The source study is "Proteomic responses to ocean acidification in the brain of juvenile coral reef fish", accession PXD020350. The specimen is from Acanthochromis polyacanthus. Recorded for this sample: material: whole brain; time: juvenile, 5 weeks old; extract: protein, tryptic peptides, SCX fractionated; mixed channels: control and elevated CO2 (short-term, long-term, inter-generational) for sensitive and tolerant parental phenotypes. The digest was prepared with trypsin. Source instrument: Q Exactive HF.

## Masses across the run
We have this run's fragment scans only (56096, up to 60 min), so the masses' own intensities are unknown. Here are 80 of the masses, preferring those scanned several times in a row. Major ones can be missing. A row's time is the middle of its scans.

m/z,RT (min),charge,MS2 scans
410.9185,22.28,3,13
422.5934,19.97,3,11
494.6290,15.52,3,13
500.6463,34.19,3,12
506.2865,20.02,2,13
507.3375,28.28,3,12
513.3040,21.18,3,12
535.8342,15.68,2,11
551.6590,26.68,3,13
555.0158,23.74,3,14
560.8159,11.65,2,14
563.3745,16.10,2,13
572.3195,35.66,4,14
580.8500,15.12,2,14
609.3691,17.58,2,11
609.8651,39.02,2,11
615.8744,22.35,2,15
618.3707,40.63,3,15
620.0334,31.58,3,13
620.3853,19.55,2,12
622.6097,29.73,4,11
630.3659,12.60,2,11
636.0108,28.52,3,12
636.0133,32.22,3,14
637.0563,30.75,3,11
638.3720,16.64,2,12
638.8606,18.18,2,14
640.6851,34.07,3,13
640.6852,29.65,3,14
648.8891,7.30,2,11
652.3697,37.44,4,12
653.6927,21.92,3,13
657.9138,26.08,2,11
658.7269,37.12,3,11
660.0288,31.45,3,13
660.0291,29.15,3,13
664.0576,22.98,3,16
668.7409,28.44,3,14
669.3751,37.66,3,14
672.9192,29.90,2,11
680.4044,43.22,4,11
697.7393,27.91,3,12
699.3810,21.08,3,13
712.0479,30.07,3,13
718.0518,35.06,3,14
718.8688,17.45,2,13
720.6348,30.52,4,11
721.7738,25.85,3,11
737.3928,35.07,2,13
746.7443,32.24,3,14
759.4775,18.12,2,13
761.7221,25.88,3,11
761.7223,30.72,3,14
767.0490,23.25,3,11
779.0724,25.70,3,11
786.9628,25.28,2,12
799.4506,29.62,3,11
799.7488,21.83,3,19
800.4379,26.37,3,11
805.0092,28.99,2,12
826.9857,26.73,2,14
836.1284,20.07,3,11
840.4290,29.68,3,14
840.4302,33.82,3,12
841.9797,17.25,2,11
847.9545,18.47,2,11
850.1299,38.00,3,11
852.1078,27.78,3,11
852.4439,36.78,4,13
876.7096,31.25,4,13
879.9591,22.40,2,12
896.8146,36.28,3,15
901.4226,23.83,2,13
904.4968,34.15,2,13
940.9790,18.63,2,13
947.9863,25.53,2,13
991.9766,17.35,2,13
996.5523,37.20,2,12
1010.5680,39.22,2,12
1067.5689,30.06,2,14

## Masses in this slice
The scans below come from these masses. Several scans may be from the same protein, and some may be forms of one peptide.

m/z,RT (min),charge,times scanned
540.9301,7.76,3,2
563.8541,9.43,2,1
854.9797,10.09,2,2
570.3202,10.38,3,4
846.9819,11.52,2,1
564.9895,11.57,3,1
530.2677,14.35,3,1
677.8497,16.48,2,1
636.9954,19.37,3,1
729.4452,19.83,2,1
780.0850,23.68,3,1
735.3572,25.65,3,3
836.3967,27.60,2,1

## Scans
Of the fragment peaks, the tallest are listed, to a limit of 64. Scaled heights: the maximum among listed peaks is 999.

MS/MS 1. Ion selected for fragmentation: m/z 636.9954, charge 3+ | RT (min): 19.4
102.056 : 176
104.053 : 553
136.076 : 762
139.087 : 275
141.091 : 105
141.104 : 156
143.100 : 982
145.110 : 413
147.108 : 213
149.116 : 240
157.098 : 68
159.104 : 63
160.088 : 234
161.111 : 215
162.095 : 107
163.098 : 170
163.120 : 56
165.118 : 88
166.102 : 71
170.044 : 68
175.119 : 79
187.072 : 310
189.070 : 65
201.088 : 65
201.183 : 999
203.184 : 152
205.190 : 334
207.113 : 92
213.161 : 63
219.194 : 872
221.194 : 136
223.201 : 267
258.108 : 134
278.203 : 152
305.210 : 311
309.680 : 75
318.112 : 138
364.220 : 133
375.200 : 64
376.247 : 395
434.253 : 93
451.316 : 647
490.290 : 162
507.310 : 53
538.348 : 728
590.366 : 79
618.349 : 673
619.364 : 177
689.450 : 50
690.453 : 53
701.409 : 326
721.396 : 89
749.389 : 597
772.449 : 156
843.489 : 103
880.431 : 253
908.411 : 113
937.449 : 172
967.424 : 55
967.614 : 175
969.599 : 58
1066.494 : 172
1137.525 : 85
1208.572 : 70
Fragment ions: 102.056 E immonium; 104.053 M immonium; 136.076 Y immonium; 258.108 int. GEA; 305.210 whole tag; 318.112 int. MGE; 376.247 b1; 451.316 y1; 490.290 b2; 538.348 y2; 618.349 b3; 701.409 y3; 721.396 a4; 749.389 b4; 772.449 y4; 843.489 y5; 880.431 b5; 937.449 b6; 1066.494 b7; 1137.525 b8; 1208.572 b9
Shortlist: {"[iTRAQ8plex]-ANQMMGEAAYSK[iTRAQ8plex]": "99%"}

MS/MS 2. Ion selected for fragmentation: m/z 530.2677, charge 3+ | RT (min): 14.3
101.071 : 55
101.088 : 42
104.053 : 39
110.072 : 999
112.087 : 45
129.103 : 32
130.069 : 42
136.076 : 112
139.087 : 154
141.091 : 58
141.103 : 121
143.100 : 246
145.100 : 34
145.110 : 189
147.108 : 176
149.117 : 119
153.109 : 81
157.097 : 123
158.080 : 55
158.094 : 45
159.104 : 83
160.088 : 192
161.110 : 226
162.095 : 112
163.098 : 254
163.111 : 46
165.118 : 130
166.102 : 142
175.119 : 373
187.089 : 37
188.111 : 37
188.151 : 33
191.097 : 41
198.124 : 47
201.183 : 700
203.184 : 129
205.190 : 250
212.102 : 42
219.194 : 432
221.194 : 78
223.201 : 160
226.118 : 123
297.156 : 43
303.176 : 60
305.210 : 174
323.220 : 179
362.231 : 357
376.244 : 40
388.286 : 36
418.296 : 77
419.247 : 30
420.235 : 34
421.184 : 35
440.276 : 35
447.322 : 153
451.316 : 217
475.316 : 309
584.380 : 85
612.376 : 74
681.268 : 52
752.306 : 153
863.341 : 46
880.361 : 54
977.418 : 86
Fragment ions: 101.071 Q immonium; 104.053 M immonium; 110.072 H immonium; 112.087 R-NH3 immonium; 158.094 y1-NH3; 175.119 y1; 297.156 int. PQA; 305.210 whole tag; 362.231 b1; 419.247 b5(2+); 421.184 y3; 447.322 a2; 475.316 b2; 584.380 a3; 612.376 b3; 681.268 y5; 752.306 y6; 863.341 y7-NH3; 880.361 y7; 977.418 y8
Shortlist: {"[iTRAQ8plex]-GIHPQAMEMDR": "99%"}

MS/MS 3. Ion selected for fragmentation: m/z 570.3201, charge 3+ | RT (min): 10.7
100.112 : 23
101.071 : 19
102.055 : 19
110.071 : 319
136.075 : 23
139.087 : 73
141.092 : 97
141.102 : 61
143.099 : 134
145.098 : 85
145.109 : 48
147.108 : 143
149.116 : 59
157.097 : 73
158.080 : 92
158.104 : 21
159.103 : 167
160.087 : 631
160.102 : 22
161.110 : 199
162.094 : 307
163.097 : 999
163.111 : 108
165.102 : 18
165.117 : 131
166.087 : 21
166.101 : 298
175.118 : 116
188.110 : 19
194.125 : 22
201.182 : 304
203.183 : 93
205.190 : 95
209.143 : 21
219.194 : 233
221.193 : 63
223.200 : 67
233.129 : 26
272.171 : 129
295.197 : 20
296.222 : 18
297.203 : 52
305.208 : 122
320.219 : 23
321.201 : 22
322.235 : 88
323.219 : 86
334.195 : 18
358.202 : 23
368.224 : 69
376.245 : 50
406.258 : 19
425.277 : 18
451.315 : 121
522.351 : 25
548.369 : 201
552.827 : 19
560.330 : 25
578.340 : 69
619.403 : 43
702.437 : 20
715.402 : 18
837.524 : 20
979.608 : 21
Fragment ions: 102.055 E immonium; 110.071 H immonium; 305.208 whole tag; 358.202 b4(2+); 376.245 b1; 451.315 y1; 548.369 y2; 560.330 b3-H2O; 578.340 b3; 619.403 y3; 702.437 y4-CH4SO; 715.402 b4
Shortlist: {"[iTRAQ8plex]-ATTHEVM[Oxidation]APK[iTRAQ8plex]": "60%", "[iTRAQ8plex]-ATTHEIM[Oxidation]GPK[iTRAQ8plex]": "30%"}

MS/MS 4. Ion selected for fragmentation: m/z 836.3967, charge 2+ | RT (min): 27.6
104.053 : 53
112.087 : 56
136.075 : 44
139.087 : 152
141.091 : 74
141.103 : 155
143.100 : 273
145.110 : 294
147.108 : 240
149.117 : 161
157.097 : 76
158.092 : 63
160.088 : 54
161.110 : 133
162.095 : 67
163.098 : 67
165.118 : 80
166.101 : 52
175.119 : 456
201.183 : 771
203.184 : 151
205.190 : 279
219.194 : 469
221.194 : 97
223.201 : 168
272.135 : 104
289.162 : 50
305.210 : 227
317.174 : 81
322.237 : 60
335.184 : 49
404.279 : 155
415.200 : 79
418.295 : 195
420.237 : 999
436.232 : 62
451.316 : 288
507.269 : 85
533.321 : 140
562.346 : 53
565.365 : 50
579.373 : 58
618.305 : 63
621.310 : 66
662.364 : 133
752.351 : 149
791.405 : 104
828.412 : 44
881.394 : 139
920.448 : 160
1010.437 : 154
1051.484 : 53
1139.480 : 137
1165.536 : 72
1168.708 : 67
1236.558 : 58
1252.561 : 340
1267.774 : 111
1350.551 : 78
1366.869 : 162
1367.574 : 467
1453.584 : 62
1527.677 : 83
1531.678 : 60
Fragment ions: 104.053 M immonium; 112.087 R-NH3 immonium; 158.092 y1-NH3; 175.119 y1; 272.135 y2-NH3; 289.162 y2; 420.237 b1; 436.232 y3; 507.269 y4; 533.321 b2; 621.310 y5; 662.364 b3; 752.351 y6; 791.405 b4; 881.394 y7; 920.448 b5; 1010.437 y8; 1051.484 b6; 1139.480 y9; 1165.536 b7; 1236.558 b8; 1252.561 y10
Shortlist: {"[iTRAQ8plex]-DLEEEMNAFNR": "99%"}

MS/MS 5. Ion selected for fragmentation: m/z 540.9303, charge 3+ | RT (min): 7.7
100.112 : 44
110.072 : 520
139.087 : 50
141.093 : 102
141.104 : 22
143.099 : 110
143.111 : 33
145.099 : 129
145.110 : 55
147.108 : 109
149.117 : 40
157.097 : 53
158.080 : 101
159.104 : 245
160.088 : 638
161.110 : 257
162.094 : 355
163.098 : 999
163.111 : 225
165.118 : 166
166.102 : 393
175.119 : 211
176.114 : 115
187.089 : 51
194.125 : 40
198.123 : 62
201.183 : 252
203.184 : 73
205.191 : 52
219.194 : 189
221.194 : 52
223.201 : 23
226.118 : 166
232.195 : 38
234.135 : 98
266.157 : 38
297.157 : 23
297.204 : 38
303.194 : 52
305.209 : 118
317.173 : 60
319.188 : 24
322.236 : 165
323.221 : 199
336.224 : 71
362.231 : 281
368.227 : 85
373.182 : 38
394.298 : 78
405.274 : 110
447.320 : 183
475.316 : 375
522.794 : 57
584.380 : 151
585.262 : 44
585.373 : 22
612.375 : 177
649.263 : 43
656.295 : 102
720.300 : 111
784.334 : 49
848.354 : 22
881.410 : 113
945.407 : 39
Compared with scan 2, the neutral mass is about 31.99 Da heavier. Shared peaks include scan 2's b1, b2, b3 and y1.
Fragment ions: 110.072 H immonium; 175.119 y1; 297.157 int. PQA; 362.231 b1; 373.182 y3-CH4SO; 447.320 a2; 475.316 b2; 584.380 a3; 612.375 b3; 649.263 y5-CH4SO; 720.300 y6-CH4SO; 848.354 y7-CH4SO; 945.407 y8-CH4SO
Shortlist: {"[iTRAQ8plex]-GIHPQAM[Oxidation]EM[Oxidation]DR": "85%"}

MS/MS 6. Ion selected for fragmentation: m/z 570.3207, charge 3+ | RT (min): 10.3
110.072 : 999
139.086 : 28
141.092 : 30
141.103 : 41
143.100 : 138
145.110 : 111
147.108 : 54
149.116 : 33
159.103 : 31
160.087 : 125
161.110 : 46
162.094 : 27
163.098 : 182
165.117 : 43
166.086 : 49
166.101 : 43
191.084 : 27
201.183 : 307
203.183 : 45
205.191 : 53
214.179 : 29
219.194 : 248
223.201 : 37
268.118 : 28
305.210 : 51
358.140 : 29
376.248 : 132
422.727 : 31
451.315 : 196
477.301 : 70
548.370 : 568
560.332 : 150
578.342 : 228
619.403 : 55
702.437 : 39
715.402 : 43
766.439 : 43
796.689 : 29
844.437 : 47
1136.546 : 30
Fragment ions: 110.072 H immonium; 305.210 whole tag; 376.248 b1; 422.727 b5(2+); 451.315 y1; 477.301 b2; 548.370 y2; 560.332 b3-H2O; 578.342 b3; 619.403 y3; 702.437 y4-CH4SO; 715.402 b4; 766.439 y4; 844.437 b5
Shortlist: {"[iTRAQ8plex]-ATTHEVM[Oxidation]APK[iTRAQ8plex]": "98%"}

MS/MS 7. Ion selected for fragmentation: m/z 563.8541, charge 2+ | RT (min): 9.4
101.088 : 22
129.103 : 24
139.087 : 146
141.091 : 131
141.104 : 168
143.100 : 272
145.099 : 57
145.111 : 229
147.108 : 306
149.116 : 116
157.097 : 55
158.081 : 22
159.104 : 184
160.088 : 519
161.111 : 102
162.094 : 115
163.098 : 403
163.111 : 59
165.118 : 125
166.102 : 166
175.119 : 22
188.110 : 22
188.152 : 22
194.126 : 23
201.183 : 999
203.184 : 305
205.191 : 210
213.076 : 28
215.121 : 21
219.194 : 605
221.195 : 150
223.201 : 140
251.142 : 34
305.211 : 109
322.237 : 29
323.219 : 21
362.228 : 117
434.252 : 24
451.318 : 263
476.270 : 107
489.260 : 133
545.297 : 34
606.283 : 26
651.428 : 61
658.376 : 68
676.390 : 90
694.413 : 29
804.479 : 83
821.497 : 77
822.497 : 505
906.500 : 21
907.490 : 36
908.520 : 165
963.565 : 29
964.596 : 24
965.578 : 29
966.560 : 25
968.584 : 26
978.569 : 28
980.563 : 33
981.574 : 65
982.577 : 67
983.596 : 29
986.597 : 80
Fragment ions: no assignments
Shortlist: no confident match

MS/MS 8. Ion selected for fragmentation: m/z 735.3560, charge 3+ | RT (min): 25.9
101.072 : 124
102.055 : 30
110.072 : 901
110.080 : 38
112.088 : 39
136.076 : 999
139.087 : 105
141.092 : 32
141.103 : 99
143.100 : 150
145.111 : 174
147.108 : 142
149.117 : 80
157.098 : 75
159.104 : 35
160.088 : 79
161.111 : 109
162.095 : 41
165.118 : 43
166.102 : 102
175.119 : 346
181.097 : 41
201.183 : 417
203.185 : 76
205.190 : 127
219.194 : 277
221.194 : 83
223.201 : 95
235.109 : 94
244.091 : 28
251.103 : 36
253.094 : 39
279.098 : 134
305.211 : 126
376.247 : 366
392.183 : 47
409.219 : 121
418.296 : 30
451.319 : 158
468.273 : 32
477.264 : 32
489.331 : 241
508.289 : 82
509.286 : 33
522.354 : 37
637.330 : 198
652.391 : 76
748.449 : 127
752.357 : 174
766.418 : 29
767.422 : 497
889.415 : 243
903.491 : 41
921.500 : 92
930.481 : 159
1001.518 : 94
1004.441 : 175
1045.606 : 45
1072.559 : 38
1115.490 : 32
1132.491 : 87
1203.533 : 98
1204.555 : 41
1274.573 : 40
Fragment ions: 101.072 Q immonium; 102.055 E immonium; 110.072 H immonium; 112.088 R-NH3 immonium; 136.076 Y immonium; 175.119 y1; 235.109 int. YA; 244.091 int. QD; 251.103 int. YD-CO; 253.094 int. DH; 279.098 int. YD; 305.211 whole tag; 376.247 b1; 392.183 int. LYD; 409.219 y3; 489.331 b2; 508.289 y4; 637.330 y5; 652.391 b3; 752.357 y6; 767.422 b4; 889.415 y7; 930.481 b5; 1001.518 b6; 1004.441 y8; 1072.559 b7; 1132.491 y9; 1203.533 y10; 1274.573 y11
Shortlist: {"[iTRAQ8plex]-ALYDYAAQDHDEVSFR": "99%"}

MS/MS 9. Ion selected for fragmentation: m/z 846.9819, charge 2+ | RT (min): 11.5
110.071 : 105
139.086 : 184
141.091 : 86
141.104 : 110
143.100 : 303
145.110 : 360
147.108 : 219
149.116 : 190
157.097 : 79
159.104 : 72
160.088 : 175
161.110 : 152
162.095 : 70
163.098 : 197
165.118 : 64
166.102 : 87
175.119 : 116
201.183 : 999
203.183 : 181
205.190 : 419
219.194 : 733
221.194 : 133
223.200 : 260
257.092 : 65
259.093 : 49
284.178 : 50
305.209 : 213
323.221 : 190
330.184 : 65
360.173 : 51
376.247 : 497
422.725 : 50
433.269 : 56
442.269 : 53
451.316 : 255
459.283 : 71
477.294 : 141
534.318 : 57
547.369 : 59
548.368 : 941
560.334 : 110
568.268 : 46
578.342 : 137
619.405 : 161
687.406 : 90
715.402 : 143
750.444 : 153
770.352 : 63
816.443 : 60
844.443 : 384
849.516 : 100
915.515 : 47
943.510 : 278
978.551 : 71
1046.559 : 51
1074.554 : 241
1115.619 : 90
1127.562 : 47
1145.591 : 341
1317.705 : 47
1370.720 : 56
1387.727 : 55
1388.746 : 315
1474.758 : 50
Against scan 6, this peptide measures about 15.99 Da lighter. Shared peaks include scan 6's b2, b3, b4, b5, b5(2+), y1, y2 and y3. Moved by the same mass: scan 6's y4 to 750.444.
Fragment ions: 110.071 H immonium; 305.209 whole tag; 376.247 b1; 422.725 b5(2+); 451.316 y1; 459.283 b2-H2O; 477.294 b2; 548.368 y2; 560.334 b3-H2O; 578.342 b3; 619.405 y3; 687.406 a4; 715.402 b4; 750.444 y4; 816.443 a5; 844.443 b5; 849.516 y5; 915.515 a6; 943.510 b6; 978.551 y6; 1046.559 a7; 1074.554 b7; 1115.619 y7; 1145.591 b8; 1317.705 y9
Shortlist: {"[iTRAQ8plex]-ATTHEVMAPK[iTRAQ8plex]": "99%"}

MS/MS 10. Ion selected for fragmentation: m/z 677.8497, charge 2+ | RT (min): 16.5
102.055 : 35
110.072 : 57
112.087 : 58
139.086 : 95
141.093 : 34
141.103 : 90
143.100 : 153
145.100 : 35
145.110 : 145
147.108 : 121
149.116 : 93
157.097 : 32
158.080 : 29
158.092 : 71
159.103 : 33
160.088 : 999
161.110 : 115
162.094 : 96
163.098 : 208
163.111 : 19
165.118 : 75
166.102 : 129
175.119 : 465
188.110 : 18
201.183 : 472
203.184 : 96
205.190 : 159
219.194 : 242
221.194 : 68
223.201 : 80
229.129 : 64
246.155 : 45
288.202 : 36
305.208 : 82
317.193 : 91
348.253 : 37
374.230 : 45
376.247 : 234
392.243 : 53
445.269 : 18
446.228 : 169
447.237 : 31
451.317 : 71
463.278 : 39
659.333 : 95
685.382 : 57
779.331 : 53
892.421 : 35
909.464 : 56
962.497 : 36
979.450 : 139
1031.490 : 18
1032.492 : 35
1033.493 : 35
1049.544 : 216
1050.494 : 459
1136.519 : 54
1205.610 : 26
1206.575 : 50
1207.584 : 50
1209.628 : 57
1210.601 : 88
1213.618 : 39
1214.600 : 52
Fragment ions: 102.055 E immonium; 112.087 R-NH3 immonium; 158.092 y1-NH3; 175.119 y1; 229.129 y2-NH3; 246.155 y2; 317.193 y3; 348.253 a1; 376.247 b1; 445.269 b2-H2O; 446.228 y4; 463.278 b2; 779.331 y7; 892.421 y8; 909.464 b6; 979.450 y9
Shortlist: {"[iTRAQ8plex]-ASLSMDEAAR": "99%"}

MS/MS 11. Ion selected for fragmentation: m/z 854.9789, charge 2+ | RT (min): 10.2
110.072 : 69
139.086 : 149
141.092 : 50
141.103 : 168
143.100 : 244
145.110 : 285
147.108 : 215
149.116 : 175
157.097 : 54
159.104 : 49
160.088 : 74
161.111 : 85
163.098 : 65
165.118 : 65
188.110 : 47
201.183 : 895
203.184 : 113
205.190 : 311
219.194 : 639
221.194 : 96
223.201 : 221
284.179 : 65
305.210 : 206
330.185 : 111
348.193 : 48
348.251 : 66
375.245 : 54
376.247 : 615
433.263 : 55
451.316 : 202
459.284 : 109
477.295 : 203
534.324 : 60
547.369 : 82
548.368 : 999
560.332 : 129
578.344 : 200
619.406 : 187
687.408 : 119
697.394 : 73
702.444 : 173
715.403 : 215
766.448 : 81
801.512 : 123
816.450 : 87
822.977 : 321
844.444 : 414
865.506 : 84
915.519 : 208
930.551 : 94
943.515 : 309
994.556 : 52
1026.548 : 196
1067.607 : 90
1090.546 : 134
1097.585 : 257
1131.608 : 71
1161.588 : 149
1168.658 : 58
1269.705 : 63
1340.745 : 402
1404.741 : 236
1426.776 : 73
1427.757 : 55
Same neutral mass as scan 6, in a different charge state and at about the same time. Recurring here: that scan's b2, b3, b4, b5, y1, y2, y3 and y4.
Fragment ions: 110.072 H immonium; 305.210 whole tag; 348.251 a1; 376.247 b1; 433.263 y5(2+); 451.316 y1; 459.284 b2-H2O; 477.295 b2; 548.368 y2; 560.332 b3-H2O; 578.344 b3; 619.406 y3; 687.408 a4; 697.394 b4-H2O; 702.444 y4-CH4SO; 715.403 b4; 766.448 y4; 801.512 y5-CH4SO; 816.450 a5; 822.977 prec-CH4SO(2+); 844.444 b5; 865.506 y5; 915.519 a6; 930.551 y6-CH4SO; 943.515 b6; 994.556 y6; 1026.548 b7-CH4SO; 1067.607 y7-CH4SO; 1090.546 b7; 1097.585 b8-CH4SO; 1131.608 y7; 1161.588 b8; 1168.658 y8-CH4SO; 1269.705 y9-CH4SO
Shortlist: {"[iTRAQ8plex]-ATTHEVM[Oxidation]APK[iTRAQ8plex]": "99%"}

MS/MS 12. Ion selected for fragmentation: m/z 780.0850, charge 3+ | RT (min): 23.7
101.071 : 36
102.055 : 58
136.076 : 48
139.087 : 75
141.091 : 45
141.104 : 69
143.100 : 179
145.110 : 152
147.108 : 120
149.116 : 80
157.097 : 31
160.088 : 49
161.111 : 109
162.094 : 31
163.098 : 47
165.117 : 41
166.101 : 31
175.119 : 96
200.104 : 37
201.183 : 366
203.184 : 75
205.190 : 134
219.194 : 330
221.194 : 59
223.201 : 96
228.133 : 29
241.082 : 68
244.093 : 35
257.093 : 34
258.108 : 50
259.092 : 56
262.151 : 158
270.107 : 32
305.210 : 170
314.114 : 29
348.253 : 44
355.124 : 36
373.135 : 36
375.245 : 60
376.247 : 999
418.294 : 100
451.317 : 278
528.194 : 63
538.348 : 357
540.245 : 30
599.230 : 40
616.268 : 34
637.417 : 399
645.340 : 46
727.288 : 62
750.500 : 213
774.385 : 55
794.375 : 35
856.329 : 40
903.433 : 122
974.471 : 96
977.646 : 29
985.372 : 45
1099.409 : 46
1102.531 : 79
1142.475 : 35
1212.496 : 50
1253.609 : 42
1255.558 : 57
Fragment ions: no assignments
Shortlist: no reliable match

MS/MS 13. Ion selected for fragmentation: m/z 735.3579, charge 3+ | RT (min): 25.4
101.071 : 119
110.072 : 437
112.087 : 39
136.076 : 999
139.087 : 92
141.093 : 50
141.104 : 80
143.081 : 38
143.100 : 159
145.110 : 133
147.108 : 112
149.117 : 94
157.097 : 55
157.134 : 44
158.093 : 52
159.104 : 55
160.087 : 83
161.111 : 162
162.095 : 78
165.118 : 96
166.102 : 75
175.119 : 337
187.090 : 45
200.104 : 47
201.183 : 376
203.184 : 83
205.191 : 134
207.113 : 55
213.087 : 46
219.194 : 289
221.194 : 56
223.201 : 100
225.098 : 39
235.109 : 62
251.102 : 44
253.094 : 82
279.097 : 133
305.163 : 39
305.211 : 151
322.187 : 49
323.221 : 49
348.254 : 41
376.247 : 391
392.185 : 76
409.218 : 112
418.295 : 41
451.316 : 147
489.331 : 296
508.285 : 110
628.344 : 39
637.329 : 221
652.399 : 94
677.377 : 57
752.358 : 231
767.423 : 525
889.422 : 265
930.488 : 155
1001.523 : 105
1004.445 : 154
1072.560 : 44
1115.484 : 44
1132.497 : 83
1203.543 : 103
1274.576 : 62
Same precursor as scan 8 and at about the same time. Shared peaks include scan 8's y4, y5, y6, y7, y8, y9, y10 and y11.
Fragment ions: 101.071 Q immonium; 110.072 H immonium; 112.087 R-NH3 immonium; 136.076 Y immonium; 143.081 int. AA; 158.093 y1-NH3; 175.119 y1; 200.104 int. AQ; 207.113 int. YA-CO; 225.098 int. DH-CO; 235.109 int. YA; 251.102 int. YD-CO; 253.094 int. DH; 279.097 int. YD; 305.163 y2-NH3; 305.211 whole tag; 322.187 y2; 348.254 a1; 376.247 b1; 409.218 y3; 489.331 b2; 508.285 y4; 637.329 y5; 652.399 b3; 752.358 y6; 767.423 b4; 889.422 y7; 930.488 b5; 1001.523 b6; 1004.445 y8; 1072.560 b7; 1115.484 y9-NH3; 1132.497 y9; 1203.543 y10; 1274.576 y11
Shortlist: {"[iTRAQ8plex]-ALYDYAAQDHDEVSFR": "99%"}

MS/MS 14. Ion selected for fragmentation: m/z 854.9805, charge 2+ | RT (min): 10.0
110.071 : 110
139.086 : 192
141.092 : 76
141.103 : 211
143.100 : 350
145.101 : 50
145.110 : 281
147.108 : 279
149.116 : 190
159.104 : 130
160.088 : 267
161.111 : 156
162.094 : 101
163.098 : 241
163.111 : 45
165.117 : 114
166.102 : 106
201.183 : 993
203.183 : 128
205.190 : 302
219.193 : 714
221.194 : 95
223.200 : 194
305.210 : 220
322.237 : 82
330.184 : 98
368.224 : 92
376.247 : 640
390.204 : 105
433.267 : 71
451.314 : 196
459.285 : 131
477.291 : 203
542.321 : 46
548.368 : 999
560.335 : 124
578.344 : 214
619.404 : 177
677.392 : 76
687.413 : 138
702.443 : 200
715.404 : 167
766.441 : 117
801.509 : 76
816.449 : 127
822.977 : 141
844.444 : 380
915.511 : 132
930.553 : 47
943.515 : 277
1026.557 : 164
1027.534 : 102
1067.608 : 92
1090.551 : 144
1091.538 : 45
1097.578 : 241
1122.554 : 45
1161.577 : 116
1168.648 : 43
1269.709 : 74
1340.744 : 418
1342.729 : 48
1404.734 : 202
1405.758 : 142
Same precursor as scan 11 and at about the same time. Recurring here: scan 11's b6, b7, b8, y1, y2, y3, y4 and y5(2+).
Fragment ions: 110.071 H immonium; 305.210 whole tag; 376.247 b1; 433.267 y5(2+); 451.314 y1; 459.285 b2-H2O; 477.291 b2; 548.368 y2; 560.335 b3-H2O; 578.344 b3; 619.404 y3; 702.443 y4-CH4SO; 715.404 b4; 766.441 y4; 801.509 y5-CH4SO; 816.449 a5; 822.977 prec-CH4SO(2+); 844.444 b5; 915.511 a6; 930.553 y6-CH4SO; 943.515 b6; 1067.608 y7-CH4SO; 1090.551 b7; 1161.577 b8; 1269.709 y9-CH4SO
Shortlist: {"[iTRAQ8plex]-ATTHEVM[Oxidation]APK[iTRAQ8plex]": "99%"}

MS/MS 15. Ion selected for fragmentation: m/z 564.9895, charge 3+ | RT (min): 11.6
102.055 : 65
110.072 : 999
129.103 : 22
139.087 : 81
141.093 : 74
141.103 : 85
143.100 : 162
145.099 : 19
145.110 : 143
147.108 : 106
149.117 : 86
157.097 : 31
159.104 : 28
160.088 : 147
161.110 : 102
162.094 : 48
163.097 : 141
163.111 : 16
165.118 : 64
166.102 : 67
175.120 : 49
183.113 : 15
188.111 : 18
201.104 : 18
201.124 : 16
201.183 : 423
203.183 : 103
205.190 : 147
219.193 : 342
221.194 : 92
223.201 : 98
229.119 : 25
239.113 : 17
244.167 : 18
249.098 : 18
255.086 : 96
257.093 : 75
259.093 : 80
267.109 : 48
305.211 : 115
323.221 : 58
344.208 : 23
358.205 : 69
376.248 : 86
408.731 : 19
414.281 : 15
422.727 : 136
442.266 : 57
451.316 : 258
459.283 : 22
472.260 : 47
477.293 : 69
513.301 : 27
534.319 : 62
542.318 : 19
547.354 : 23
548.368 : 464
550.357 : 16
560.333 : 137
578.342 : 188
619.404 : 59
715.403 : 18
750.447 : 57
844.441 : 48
Same neutral mass as scan 9, at another charge and at about the same time. The peaks in common include that scan's b3, b4, b5, b5(2+), y1, y2, y3 and y4.
Fragment ions: 102.055 E immonium; 110.072 H immonium; 201.124 int. EV-CO; 229.119 int. EV; 239.113 int. TH; 249.098 int. HE-H2O; 267.109 int. HE; 305.211 whole tag; 358.205 b4(2+); 376.248 b1; 422.727 b5(2+); 451.316 y1; 459.283 b2-H2O; 472.260 b6(2+); 477.293 b2; 548.368 y2; 560.333 b3-H2O; 578.342 b3; 619.404 y3; 715.403 b4; 750.447 y4; 844.441 b5
Shortlist: {"[iTRAQ8plex]-ATTHEVMAPK[iTRAQ8plex]": "99%"}

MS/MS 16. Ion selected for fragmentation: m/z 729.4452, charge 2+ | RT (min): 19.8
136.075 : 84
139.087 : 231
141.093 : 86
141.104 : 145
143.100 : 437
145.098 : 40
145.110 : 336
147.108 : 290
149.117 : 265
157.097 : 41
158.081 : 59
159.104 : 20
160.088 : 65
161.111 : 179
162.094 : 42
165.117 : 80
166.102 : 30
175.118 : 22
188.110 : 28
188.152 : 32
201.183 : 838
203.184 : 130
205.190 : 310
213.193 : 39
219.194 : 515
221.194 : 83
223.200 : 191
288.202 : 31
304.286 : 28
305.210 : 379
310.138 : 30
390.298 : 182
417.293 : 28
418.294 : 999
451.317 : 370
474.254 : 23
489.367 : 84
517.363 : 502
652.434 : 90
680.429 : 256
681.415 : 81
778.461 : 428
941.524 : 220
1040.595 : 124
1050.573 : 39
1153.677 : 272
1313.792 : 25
Fragment ions: 136.075 Y immonium; 305.210 whole tag; 390.298 a1; 418.294 b1; 451.317 y1; 489.367 a2; 517.363 b2; 652.434 a3; 680.429 b3; 681.415 y3; 778.461 y4; 941.524 y5; 1040.595 y6
Shortlist: {"[iTRAQ8plex]-IVYPTEK[iTRAQ8plex]": "99%"}

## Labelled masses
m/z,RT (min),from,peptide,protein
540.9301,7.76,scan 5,[iTRAQ8plex]-GIHPQAM[Oxidation]EM[Oxidation]DR,LIM zinc-binding domain-containing Nebulette-like (A0A3Q1EBT7)
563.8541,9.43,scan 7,unknown,-
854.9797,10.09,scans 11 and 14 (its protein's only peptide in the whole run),[iTRAQ8plex]-ATTHEVM[Oxidation]APK[iTRAQ8plex],ENTH domain-containing protein (A0A3Q1GQB3) (rests on one peptide)
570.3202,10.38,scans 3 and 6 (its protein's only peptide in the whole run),[iTRAQ8plex]-ATTHEVM[Oxidation]APK[iTRAQ8plex],ENTH domain-containing protein (A0A3Q1GQB3) (rests on one peptide)
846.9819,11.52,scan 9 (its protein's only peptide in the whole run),[iTRAQ8plex]-ATTHEVMAPK[iTRAQ8plex],ENTH domain-containing protein (A0A3Q1GQB3) (rests on one peptide)
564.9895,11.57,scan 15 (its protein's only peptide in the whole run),[iTRAQ8plex]-ATTHEVMAPK[iTRAQ8plex],ENTH domain-containing protein (A0A3Q1GQB3) (rests on one peptide)
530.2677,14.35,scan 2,[iTRAQ8plex]-GIHPQAMEMDR,LIM zinc-binding domain-containing Nebulette-like (A0A3Q1EBT7)
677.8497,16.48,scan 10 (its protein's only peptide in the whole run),[iTRAQ8plex]-ASLSMDEAAR,Ras association (RalGDS/AF-6) and pleckstrin homology domains 1b (A0A3Q1FWK8) (rests on one peptide)
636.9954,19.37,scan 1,[iTRAQ8plex]-ANQMMGEAAYSK[iTRAQ8plex],LIM zinc-binding domain-containing Nebulette-like (A0A3Q1EBT7)
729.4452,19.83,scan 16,[iTRAQ8plex]-IVYPTEK[iTRAQ8plex],LIM zinc-binding domain-containing Nebulette-like (A0A3Q1EBT7)
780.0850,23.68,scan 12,unknown,-
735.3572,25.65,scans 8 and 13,[iTRAQ8plex]-ALYDYAAQDHDEVSFR,LIM zinc-binding domain-containing Nebulette-like (A0A3Q1EBT7)
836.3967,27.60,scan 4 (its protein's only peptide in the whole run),[iTRAQ8plex]-DLEEEMNAFNR,Septin (A0A3Q1EM26) (rests on one peptide)

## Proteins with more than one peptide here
- Scans 1, 2, 5, 8, 13 and 16: 4 peptides of LIM zinc-binding domain-containing Nebulette-like (A0A3Q1EBT7). These scans cover residues 11-17, 149-171 and 182-197 of its 235 residues.